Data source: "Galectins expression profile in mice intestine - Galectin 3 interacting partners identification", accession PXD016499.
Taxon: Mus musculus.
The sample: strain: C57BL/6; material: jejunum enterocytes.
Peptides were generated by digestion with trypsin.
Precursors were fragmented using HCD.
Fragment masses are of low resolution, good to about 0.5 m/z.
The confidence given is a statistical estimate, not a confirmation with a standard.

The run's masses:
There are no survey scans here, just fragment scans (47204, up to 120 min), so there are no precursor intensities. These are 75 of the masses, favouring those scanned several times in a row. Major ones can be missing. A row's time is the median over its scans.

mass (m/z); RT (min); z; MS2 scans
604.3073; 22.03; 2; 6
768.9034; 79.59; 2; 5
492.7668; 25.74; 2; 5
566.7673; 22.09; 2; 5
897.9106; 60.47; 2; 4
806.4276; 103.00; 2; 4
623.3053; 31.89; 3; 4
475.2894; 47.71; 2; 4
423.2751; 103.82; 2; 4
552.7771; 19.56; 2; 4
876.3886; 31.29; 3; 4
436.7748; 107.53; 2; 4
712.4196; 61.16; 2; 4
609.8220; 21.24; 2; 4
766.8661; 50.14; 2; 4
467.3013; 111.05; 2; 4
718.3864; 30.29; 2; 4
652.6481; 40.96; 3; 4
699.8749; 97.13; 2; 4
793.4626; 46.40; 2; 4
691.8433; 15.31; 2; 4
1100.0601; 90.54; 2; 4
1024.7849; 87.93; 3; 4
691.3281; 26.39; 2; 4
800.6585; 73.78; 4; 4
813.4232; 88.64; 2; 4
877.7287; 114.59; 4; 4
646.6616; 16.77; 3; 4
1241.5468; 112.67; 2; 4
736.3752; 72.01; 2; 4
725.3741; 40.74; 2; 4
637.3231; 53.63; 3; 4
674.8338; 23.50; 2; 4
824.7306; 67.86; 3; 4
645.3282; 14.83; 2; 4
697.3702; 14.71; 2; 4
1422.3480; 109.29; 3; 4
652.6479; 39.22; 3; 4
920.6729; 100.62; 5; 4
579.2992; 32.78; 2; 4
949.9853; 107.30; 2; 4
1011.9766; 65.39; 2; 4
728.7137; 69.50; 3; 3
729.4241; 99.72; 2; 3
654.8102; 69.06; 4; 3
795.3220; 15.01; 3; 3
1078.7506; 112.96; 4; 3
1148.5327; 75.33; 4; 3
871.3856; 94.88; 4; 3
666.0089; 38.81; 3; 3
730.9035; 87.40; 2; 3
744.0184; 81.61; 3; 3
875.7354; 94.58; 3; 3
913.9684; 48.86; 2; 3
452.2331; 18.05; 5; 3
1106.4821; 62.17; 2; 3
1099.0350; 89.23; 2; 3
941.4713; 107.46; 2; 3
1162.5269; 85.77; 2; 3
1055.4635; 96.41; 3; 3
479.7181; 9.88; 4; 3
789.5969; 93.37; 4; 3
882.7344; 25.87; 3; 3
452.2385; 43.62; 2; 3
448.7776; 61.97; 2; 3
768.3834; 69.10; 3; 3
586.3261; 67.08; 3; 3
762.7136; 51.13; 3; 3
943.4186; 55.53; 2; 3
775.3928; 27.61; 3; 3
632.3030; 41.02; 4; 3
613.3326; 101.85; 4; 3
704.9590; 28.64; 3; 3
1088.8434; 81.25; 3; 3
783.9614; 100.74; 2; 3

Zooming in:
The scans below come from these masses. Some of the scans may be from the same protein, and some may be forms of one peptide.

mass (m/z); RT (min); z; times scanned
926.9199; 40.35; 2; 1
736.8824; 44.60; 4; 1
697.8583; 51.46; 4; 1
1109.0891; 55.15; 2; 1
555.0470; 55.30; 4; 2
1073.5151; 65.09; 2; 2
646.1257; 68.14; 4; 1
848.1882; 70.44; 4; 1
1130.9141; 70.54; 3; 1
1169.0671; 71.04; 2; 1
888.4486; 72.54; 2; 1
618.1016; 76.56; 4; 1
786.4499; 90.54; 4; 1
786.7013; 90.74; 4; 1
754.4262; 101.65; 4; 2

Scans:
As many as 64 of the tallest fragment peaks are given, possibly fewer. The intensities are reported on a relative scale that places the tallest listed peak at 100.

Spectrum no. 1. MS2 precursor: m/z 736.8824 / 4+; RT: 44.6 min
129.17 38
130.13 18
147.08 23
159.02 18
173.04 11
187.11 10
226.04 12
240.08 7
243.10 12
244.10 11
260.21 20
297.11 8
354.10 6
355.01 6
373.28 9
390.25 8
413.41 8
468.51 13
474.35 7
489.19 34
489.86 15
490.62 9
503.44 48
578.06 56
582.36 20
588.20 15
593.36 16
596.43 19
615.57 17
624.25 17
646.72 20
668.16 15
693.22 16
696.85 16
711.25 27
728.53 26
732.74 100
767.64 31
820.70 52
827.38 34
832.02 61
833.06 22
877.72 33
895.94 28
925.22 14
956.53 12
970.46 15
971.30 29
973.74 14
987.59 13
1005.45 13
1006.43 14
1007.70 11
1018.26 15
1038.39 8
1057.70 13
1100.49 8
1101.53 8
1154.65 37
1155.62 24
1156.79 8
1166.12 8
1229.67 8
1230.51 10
Sequence: RGHIEDCGHWTQIEKPTEVNQILIK
Estimated confidence: 0.90
Annotated peaks:
y1 147.08
y2 260.21
y3 373.28
y3++ 187.11
y6 728.53
y8 956.53
y9 1057.70
y10 1154.65
y10++ 578.06
y15++ 877.72
y16++ 970.46
y17+++ 693.22
b5 593.36
b5++ 297.11
b6++ 355.01
b9 1005.45
b9++ 503.44
b11++ 646.72
b12++ 711.25
b12+++ 474.35
b13++ 767.64
b14++ 832.02
b20++ 1166.12
b21++ 1230.51
b21+++ 820.70
y2-NH3 243.10
a1 or y1-H2O 129.17
y5-H2O or b10++ 596.43
y7 or y14++ 827.38
b15++ or b23+++ 895.94
b19-NH3++ or b19-H2O++ 1100.49
parent-H2O++++ 732.74
immonium W 159.02
y10 iso1 1155.62

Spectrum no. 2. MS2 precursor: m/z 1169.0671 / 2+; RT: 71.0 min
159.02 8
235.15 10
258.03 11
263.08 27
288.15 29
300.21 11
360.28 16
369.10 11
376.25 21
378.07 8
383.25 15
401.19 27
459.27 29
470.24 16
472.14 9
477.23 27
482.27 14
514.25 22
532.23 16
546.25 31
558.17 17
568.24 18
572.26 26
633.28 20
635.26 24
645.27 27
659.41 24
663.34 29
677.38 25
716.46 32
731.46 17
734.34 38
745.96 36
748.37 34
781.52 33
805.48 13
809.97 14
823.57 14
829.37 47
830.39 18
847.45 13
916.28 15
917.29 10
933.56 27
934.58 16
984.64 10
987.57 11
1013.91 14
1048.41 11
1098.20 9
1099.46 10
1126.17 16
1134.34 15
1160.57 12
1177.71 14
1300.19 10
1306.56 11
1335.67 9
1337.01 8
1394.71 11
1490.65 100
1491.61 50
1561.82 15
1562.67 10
Sequence: VYLTWLAPSEEDQATQETQK
Estimated confidence: 0.99
Annotated peaks:
y5 633.28
y6 734.34
y7 805.48
y8 933.56
y9 1048.41
y11 1306.56
y13 1490.65
y13++ 745.96
y14 1561.82
y14++ 781.52
b2 263.08
b4 477.23
b5 663.34
b7 847.45
b4-H2O 459.27
b7-H2O 829.37
a2 235.15
a5 635.26
a6 748.37
y3 or b3 376.25
immonium W 159.02
b7-H2O iso1 830.39
y8 iso1 934.58
y13 iso1 1491.61
y14 iso1 1562.67

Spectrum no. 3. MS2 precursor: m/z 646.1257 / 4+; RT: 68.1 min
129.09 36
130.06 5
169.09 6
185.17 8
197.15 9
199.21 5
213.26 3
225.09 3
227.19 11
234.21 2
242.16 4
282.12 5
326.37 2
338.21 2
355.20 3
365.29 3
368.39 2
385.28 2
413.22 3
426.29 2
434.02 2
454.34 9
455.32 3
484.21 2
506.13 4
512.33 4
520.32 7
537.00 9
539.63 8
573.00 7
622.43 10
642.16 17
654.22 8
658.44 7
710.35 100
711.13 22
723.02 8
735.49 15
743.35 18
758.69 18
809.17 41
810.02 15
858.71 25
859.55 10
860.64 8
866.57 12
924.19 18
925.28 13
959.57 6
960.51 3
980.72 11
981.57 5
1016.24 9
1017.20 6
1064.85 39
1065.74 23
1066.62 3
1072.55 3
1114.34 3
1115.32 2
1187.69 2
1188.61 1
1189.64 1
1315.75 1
Sequence: KILVPALMVTAEKDIVLRPEMSK
Estimated confidence: 0.99
Annotated peaks:
y2 234.21
y3 365.29
y8 959.57
y9 1072.55
y9++ 537.00
y10 1187.69
y11 1315.75
y11++ 658.44
y12++ 723.02
y13++ 758.69
y13+++ 506.13
y14++ 809.17
y15++ 858.71
y16++ 924.19
y17++ 980.72
y17+++ 654.22
y18++ 1016.24
y19++ 1064.85
y19+++ 710.35
y20++ 1114.34
y20+++ 743.35
b2 242.16
b3 355.20
b4 454.34
b6 622.43
b7 735.49
b7++ 368.39
b8 866.57
y1-H2O 129.09
b2-NH3 225.09
b3-NH3 338.21
b4 iso1 455.32
y8 iso1 960.51
y10 iso1 1188.61

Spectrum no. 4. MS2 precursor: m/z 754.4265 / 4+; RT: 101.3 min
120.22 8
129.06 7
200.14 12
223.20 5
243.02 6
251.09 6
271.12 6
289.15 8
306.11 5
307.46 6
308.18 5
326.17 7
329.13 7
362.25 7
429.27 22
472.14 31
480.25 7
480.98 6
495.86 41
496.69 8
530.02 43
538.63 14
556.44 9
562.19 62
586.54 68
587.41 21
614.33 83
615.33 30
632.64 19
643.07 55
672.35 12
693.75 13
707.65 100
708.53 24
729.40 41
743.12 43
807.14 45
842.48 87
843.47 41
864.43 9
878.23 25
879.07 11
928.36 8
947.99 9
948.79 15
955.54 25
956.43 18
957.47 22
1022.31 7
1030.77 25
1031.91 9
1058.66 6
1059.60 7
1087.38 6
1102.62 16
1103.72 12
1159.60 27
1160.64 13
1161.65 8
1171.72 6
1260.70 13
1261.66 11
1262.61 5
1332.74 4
Sequence: HILRPGTALVLLEAQAATGFIIDPVENR
Estimated confidence: 0.99
Annotated peaks:
y2 289.15
y5 614.33
y6 729.40
y7 842.48
y8 955.54
y9 1102.62
y10 1159.60
y11 1260.70
b2 251.09
b9++ 480.25
b10 1058.66
b10++ 530.02
b11 1171.72
b11++ 586.54
b12++ 643.07
b13++ 707.65
b14++ 743.12
b14+++ 495.86
b15++ 807.14
b15+++ 538.63
b16+++ 562.19
b17++ 878.23
b19++ 957.47
b20++ 1030.77
b21++ 1087.38
y2-H2O 271.12
a2 223.20
b19-H2O++ or b27+++ 947.99
immonium F 120.22
y5 iso1 615.33
y7 iso1 843.47
y8 iso1 956.43
y9 iso1 1103.72
y10 iso1 1160.64
y11 iso1 1261.66

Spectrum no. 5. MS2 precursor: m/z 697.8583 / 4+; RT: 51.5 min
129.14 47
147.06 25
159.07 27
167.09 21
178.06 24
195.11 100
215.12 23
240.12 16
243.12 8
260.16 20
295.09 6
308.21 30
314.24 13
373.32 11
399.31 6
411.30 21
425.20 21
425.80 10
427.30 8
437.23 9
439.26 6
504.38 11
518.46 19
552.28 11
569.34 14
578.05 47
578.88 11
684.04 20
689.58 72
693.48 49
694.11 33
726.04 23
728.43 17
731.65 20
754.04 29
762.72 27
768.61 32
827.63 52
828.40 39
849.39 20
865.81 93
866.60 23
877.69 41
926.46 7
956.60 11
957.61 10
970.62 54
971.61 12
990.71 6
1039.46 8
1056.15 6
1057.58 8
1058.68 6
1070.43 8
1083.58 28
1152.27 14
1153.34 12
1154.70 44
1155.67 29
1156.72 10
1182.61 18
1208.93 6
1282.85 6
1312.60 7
Compared with scan 1, the neutral mass is about 156.10 Da lighter. Shared peaks include that scan's y2, y3, y6, y8, y9, y10, y15++ and y16++. Moved by the same mass, divided by the ion's charge: that scan's b5 to 437.23 (b4 here), b9 to 849.39 (b8 here), b9++ to 425.20 (b8++ here), b13++ to 689.58 (b12++ here), b21++ to 1152.27 (b20++ here).
Sequence: GHIEDCGHWTQIEKPTEVNQILIK
Estimated confidence: 0.90
Annotated peaks:
y1 147.06
y2 260.16
y3 373.32
y6 728.43
y7 827.63
y8 956.60
y9 1057.58
y10 1154.70
y11 1282.85
y15++ 877.69
y16++ 970.62
y17++ 1039.46
y22+++ 865.81
b2 195.11
b3 308.21
b4 437.23
b5 552.28
b8 849.39
b8++ 425.20
b9++ 518.46
b12++ 689.58
b20++ 1152.27
b20+++ 768.61
b21++ 1208.93
y1-H2O 129.14
y2-NH3 243.12
b23-H2O++ 1312.60
a2 167.09
y10++ or b15+++ 578.05
b13++ or y13-H2O++ 754.04
parent-H2O++++ 693.48
immonium W 159.07
y10 iso1 1155.67

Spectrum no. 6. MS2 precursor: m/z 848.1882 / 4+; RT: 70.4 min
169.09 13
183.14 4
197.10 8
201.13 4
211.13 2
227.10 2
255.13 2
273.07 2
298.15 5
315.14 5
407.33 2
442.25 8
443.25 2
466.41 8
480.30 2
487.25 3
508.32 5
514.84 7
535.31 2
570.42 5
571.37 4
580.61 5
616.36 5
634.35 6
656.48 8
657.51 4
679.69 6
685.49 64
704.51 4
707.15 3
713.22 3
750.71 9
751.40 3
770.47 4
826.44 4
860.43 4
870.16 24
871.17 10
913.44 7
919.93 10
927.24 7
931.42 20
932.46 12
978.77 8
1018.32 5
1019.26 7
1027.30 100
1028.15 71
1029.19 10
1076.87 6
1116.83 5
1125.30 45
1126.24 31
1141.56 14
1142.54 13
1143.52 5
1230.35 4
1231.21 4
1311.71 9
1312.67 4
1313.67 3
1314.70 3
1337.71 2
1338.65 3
Sequence: VTGTQFPEAPLPVPCNPNDVSHGYVTVKPGIR
Estimated confidence: 0.90
Annotated peaks:
y4 442.25
y5 570.42
y7 770.47
y16++ 870.16
y17++ 927.24
y18++ 978.77
y19++ 1027.30
y19+++ 685.49
y21++ 1125.30
y21+++ 750.71
y23++ 1230.35
y26+++ 919.93
b2 201.13
b5 487.25
b6 634.35
b8 860.43
b9 931.42
b11 1141.56
b13 1337.71
b16++ 826.44
b2-H2O 183.14
b6-H2O 616.36
b9-H2O 913.44
y4 iso1 443.25
b9 iso1 932.46
b11 iso1 1142.54

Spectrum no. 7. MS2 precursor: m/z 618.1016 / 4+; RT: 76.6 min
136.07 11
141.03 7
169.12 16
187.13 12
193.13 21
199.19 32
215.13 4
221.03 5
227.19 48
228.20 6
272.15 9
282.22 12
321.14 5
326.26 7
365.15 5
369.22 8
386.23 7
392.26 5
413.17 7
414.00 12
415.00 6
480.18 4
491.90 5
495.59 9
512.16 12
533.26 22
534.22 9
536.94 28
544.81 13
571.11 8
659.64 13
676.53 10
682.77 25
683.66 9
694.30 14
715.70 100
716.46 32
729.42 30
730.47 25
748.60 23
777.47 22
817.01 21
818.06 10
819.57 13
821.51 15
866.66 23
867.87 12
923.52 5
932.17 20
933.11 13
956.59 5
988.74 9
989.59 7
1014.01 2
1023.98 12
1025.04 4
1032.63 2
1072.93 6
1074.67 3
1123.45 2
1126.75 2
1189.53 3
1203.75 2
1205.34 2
Sequence: ILVPALMVTAEKDIVLRPEM(ox)SK
Estimated confidence: 0.80
Not ruled out: ILVPALM(ox)VTAEKDIVLRPEMSK (0.05)
Annotated peaks under the best match:
y9++ 544.81
y10 1203.75
y14++ 817.01
y15++ 866.66
y17++ 988.74
y17+++ 659.64
y18++ 1023.98
y19++ 1072.93
y19+++ 715.70
b2 227.19
b3 326.26
b8-H2O 819.57
a2 199.19
y16++ or b17++ 932.17

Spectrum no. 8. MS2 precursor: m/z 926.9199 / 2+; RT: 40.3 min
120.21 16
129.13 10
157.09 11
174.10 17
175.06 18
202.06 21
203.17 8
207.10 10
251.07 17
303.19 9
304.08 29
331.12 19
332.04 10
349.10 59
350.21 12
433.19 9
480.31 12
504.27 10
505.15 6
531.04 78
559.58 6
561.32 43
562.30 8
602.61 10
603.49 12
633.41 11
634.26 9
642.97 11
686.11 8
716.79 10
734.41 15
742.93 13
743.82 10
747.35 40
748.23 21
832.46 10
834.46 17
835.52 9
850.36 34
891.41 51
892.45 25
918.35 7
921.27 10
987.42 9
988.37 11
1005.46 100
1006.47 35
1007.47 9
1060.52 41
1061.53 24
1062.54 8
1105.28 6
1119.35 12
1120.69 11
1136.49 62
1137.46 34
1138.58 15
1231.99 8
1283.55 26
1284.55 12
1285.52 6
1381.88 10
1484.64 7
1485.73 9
Sequence: M[+15.9949]AADPECLDVGLAAMVCK
Estimated confidence: 0.90
Annotated peaks:
y3 349.10
y4 480.31
y9 891.41
y10 1006.47
y11 1119.35
b7 734.41
y1-H2O 129.13
y3-H2O 331.12
y10-H2O 988.37
a1 120.21
y3 iso1 350.21
y9 iso1 892.45
y10 iso1 1007.47

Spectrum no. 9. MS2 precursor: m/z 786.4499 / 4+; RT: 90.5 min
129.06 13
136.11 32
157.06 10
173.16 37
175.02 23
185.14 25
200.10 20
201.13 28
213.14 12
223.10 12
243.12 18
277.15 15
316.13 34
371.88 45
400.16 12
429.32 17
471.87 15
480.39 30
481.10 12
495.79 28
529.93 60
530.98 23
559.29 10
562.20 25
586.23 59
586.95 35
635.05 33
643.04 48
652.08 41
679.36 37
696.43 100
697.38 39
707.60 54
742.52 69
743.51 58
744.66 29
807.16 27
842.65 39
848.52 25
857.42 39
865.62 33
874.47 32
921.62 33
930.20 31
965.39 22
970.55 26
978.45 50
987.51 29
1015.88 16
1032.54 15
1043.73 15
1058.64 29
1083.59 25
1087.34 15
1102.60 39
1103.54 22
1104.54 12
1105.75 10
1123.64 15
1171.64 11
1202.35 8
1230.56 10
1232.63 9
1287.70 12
Relative to scan 4, the neutral mass is about 128.09 Da heavier. Recurring here: that scan's b10++, b11, b12++, b13++, b14+++, b15++, b16+++ and b21++. Moved by the same mass: that scan's y5 to 742.52 (y6 here), y6 to 857.42 (y7 here), y7 to 970.55 (y8 here), y8 to 1083.59 (y9 here), y9 to 1230.56 (y10 here).
Sequence: HILRPGTALVLLEAQAATGFIIDPVENRK
Estimated confidence: 0.99
Annotated peaks:
y6 742.52
y6++ 371.88
y7 857.42
y7++ 429.32
y8 970.55
y9 1083.59
y10 1230.56
y11 1287.70
y16++ 865.62
y17++ 930.20
b9++ 480.39
b10 1058.64
b10++ 529.93
b11 1171.64
b12++ 643.04
b13++ 707.60
b14+++ 495.79
b15++ 807.16
b16++ 842.65
b16+++ 562.20
b21++ 1087.34
y1-H2O 129.06
y3-NH3 400.16
a2 223.10

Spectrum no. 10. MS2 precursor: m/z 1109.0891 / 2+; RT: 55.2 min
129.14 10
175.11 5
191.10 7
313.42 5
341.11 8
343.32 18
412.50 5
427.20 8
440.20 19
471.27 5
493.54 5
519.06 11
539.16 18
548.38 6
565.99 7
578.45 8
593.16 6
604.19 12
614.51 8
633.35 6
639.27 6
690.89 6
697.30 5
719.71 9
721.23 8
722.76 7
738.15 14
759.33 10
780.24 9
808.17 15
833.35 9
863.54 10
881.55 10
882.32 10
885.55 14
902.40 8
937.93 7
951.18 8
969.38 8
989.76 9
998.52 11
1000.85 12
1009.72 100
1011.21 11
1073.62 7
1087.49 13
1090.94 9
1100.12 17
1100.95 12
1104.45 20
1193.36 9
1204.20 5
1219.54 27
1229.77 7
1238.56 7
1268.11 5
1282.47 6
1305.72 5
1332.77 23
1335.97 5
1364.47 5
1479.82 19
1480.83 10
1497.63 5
Sequence: AKPNEVVFLDDFGSNLKPAR
Estimated confidence: 0.99
Annotated peaks:
y1 175.11
y3 343.32
y4 471.27
y9 989.76
y10 1104.45
y11 1219.54
y12 1332.77
y13 1479.82
y18++ 1009.72
y19++ 1073.62
b6 639.27
b8 885.55
b9 998.52
y10-NH3 1087.49
b7-NH3 721.23
parent-H2O++ 1100.12
y13 iso1 1480.83

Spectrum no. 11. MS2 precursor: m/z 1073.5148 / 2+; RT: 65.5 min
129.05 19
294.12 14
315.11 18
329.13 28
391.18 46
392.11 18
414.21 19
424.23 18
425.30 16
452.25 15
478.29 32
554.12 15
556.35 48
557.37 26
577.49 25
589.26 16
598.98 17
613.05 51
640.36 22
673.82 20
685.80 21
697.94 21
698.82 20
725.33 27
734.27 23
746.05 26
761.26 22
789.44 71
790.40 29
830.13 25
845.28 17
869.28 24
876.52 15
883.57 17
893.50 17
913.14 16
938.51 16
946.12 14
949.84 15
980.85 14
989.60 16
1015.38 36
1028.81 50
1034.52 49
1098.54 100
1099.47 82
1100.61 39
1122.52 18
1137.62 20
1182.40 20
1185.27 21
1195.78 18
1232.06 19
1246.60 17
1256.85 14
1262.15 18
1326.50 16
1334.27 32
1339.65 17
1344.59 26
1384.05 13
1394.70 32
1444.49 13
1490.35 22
Sequence: AVASLNTPFM(ox)PPDPDVSPM(ox)K
Estimated confidence: 0.90
Annotated peaks:
y2 294.12
y3 391.18
y4 478.29
y5 577.49
y7 789.44
y10 1098.54
b4 329.13
b6 556.35
y1-H2O 129.05
b5-H2O 424.23
b7-NH3 640.36
b9-H2O 883.57
b13-H2O 1339.65
y7 iso1 790.40
y10 iso1 1099.47

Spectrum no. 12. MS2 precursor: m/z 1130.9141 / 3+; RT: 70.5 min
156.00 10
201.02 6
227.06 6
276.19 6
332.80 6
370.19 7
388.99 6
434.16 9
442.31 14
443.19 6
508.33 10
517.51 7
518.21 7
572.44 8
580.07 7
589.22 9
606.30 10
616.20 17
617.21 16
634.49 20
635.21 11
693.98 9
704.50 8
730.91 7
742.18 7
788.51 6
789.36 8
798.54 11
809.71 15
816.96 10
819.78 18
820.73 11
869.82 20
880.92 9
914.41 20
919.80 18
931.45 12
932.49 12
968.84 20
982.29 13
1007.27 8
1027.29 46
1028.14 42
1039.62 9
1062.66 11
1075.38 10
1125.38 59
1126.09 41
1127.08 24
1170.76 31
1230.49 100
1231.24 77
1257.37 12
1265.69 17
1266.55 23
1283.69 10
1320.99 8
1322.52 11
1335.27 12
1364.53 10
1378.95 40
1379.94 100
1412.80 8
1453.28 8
Sequence: VTGTQFPEAPLPVPCNPNDVSHGYVTVKPGIR picked at isotope +1
Estimated confidence: 0.75
Not ruled out: VTGTQFPEAPLPVPCNPN[+0.9840]DVSHGYVTVKPGIR (0.10); none of these (0.15)
Annotated peaks under the best match:
y4 442.31
y13 1412.80
y19++ 1027.29
y21++ 1125.38
y23++ 1230.49
y24++ 1265.69
y26++ 1378.95
y26+++ 919.80
y27+++ 968.84
b2 201.02
b6 634.49
b9 931.45
b6-H2O 616.20
b9-NH3 914.41
b23-H2O++ 1170.76
a6 606.30
y8 or y16++ 869.82
y4 iso1 443.19

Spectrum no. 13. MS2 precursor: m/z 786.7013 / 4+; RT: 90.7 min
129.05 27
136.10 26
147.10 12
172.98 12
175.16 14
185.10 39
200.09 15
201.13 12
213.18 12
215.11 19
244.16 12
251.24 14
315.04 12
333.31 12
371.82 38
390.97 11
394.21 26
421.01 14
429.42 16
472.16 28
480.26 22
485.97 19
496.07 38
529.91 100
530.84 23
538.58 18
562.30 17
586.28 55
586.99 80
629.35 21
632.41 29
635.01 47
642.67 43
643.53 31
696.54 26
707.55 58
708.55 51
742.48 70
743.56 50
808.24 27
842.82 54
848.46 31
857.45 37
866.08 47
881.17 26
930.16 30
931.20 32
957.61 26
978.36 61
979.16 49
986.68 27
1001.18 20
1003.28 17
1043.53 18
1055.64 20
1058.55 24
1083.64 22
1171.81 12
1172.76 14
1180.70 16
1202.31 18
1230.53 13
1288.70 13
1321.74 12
Sequence: HILRPGTALVLLEAQAATGFIIDPVENRK picked at isotope +1
Estimated confidence: 0.90
Not ruled out: HILRPGTALVLLEAQ(deam)AATGFIIDPVENRK (0.05)
Annotated peaks under the best match:
y1 147.10
y6 742.48
y6++ 371.82
y7 857.45
y7++ 429.42
y8++ 485.97
y9 1083.64
y10 1230.53
y17++ 930.16
y18++ 986.68
y19++ 1043.53
b2 251.24
b9++ 480.26
b10 1058.55
b10++ 529.91
b11 1171.81
b13++ 707.55
b14+++ 496.07
b15+++ 538.58
b16+++ 562.30
y1-H2O 129.05
b16++ or y24+++ 842.82

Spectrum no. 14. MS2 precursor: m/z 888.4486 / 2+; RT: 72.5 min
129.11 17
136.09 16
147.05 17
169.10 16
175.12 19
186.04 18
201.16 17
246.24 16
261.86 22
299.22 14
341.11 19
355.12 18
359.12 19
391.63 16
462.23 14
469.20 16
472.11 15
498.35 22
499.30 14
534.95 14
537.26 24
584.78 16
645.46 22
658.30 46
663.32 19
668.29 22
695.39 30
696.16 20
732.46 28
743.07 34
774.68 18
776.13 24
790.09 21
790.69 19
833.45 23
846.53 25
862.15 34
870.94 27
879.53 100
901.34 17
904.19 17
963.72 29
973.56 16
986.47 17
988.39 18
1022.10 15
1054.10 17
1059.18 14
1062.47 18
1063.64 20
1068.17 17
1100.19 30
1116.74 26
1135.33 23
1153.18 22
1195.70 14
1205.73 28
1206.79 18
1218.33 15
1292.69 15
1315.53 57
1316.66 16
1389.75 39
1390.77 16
Sequence: QGSNPSGSDTLSFPLLR
Estimated confidence: 0.99
Annotated peaks:
y1 175.12
y4 498.35
y5 645.46
y6 732.46
y11 1205.73
y12 1292.69
y13 1389.75
y13++ 695.39
b2 186.04
b2-NH3 169.10
a4 359.12
parent-H2O++ 879.53
y11 iso1 1206.79
y13 iso1 1390.77

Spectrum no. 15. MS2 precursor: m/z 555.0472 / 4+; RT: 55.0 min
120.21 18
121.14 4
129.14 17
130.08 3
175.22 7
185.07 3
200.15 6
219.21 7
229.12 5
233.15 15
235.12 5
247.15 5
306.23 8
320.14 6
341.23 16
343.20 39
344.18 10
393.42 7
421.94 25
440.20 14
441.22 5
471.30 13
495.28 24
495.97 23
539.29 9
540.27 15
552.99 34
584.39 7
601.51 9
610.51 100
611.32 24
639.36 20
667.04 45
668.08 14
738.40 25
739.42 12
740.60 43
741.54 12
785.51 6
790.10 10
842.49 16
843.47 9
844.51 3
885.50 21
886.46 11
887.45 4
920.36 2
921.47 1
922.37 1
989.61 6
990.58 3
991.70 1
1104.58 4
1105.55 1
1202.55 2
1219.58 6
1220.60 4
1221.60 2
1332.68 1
Same neutral mass as scan 10, in a different charge state and at about the same time. Recurring here: scan 10's b8, y1, y3, y4, y9, y10, y11 and y12.
Sequence: AKPNEVVFLDDFGSNLKPAR
Estimated confidence: 0.99
Annotated peaks:
y1 175.22
y3 343.20
y4 471.30
y5 584.39
y7 785.51
y8 842.49
y8++ 421.94
y9 989.61
y9++ 495.28
y10 1104.58
y10++ 552.99
y11 1219.58
y11++ 610.51
y12 1332.68
y12++ 667.04
y13++ 740.60
y14++ 790.10
b2 200.15
b5 540.27
b6 639.36
b6++ 320.14
b7 738.40
b8 885.50
y2-NH3 229.12
y11-H2O++ 601.51
immonium F 120.21
b7 iso1 739.42
y8 iso1 843.47
b8 iso1 886.46
y9 iso1 990.58
y10 iso1 1105.55
y11 iso1 1220.60

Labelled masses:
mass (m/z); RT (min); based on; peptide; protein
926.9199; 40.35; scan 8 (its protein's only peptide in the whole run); M[+15.9949]AADPECLDVGLAAMVCK; Kdm5a (rests on one peptide)
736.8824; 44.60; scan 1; RGHIEDCGHWTQIEKPTEVNQILIK; Ephx2
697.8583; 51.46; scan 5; GHIEDCGHWTQIEKPTEVNQILIK; Ephx2
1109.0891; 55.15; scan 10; AKPNEVVFLDDFGSNLKPAR; Ephx2
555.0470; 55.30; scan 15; AKPNEVVFLDDFGSNLKPAR; Ephx2
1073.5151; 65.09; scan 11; AVASLNTPFM(ox)PPDPDVSPM(ox)K; Ephx2
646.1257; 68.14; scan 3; KILVPALMVTAEKDIVLRPEMSK; Ephx2
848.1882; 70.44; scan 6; VTGTQFPEAPLPVPCNPNDVSHGYVTVKPGIR; Ephx2
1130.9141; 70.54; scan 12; VTGTQFPEAPLPVPCNPNDVSHGYVTVKPGIR picked at isotope +1 (modification uncertain); Ephx2
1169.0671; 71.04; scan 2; VYLTWLAPSEEDQATQETQK; B3glct
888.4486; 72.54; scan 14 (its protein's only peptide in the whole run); QGSNPSGSDTLSFPLLR; Ankib1 (rests on one peptide)
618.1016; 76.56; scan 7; ILVPALMVTAEKDIVLRPEM(ox)SK (site uncertain); Ephx2
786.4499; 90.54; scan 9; HILRPGTALVLLEAQAATGFIIDPVENRK; Eppk1
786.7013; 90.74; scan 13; HILRPGTALVLLEAQAATGFIIDPVENRK picked at isotope +1; Eppk1
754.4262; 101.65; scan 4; HILRPGTALVLLEAQAATGFIIDPVENR; Eppk1

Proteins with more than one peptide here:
- Scans 1, 3, 5, 6, 7, 10, 11, 12 and 15: 7 peptides of Bifunctional epoxide hydrolase 2 (Ephx2, P34914). These scans cover residues 175-194, 216-247, 352-371, 482-504 and 515-539 of its 554 residues.
- Scans 4, 9 and 13: 2 peptides of Epiplakin (Eppk1, Q8R0W0). These scans cover residues 1602-1630 of its 6548 residues.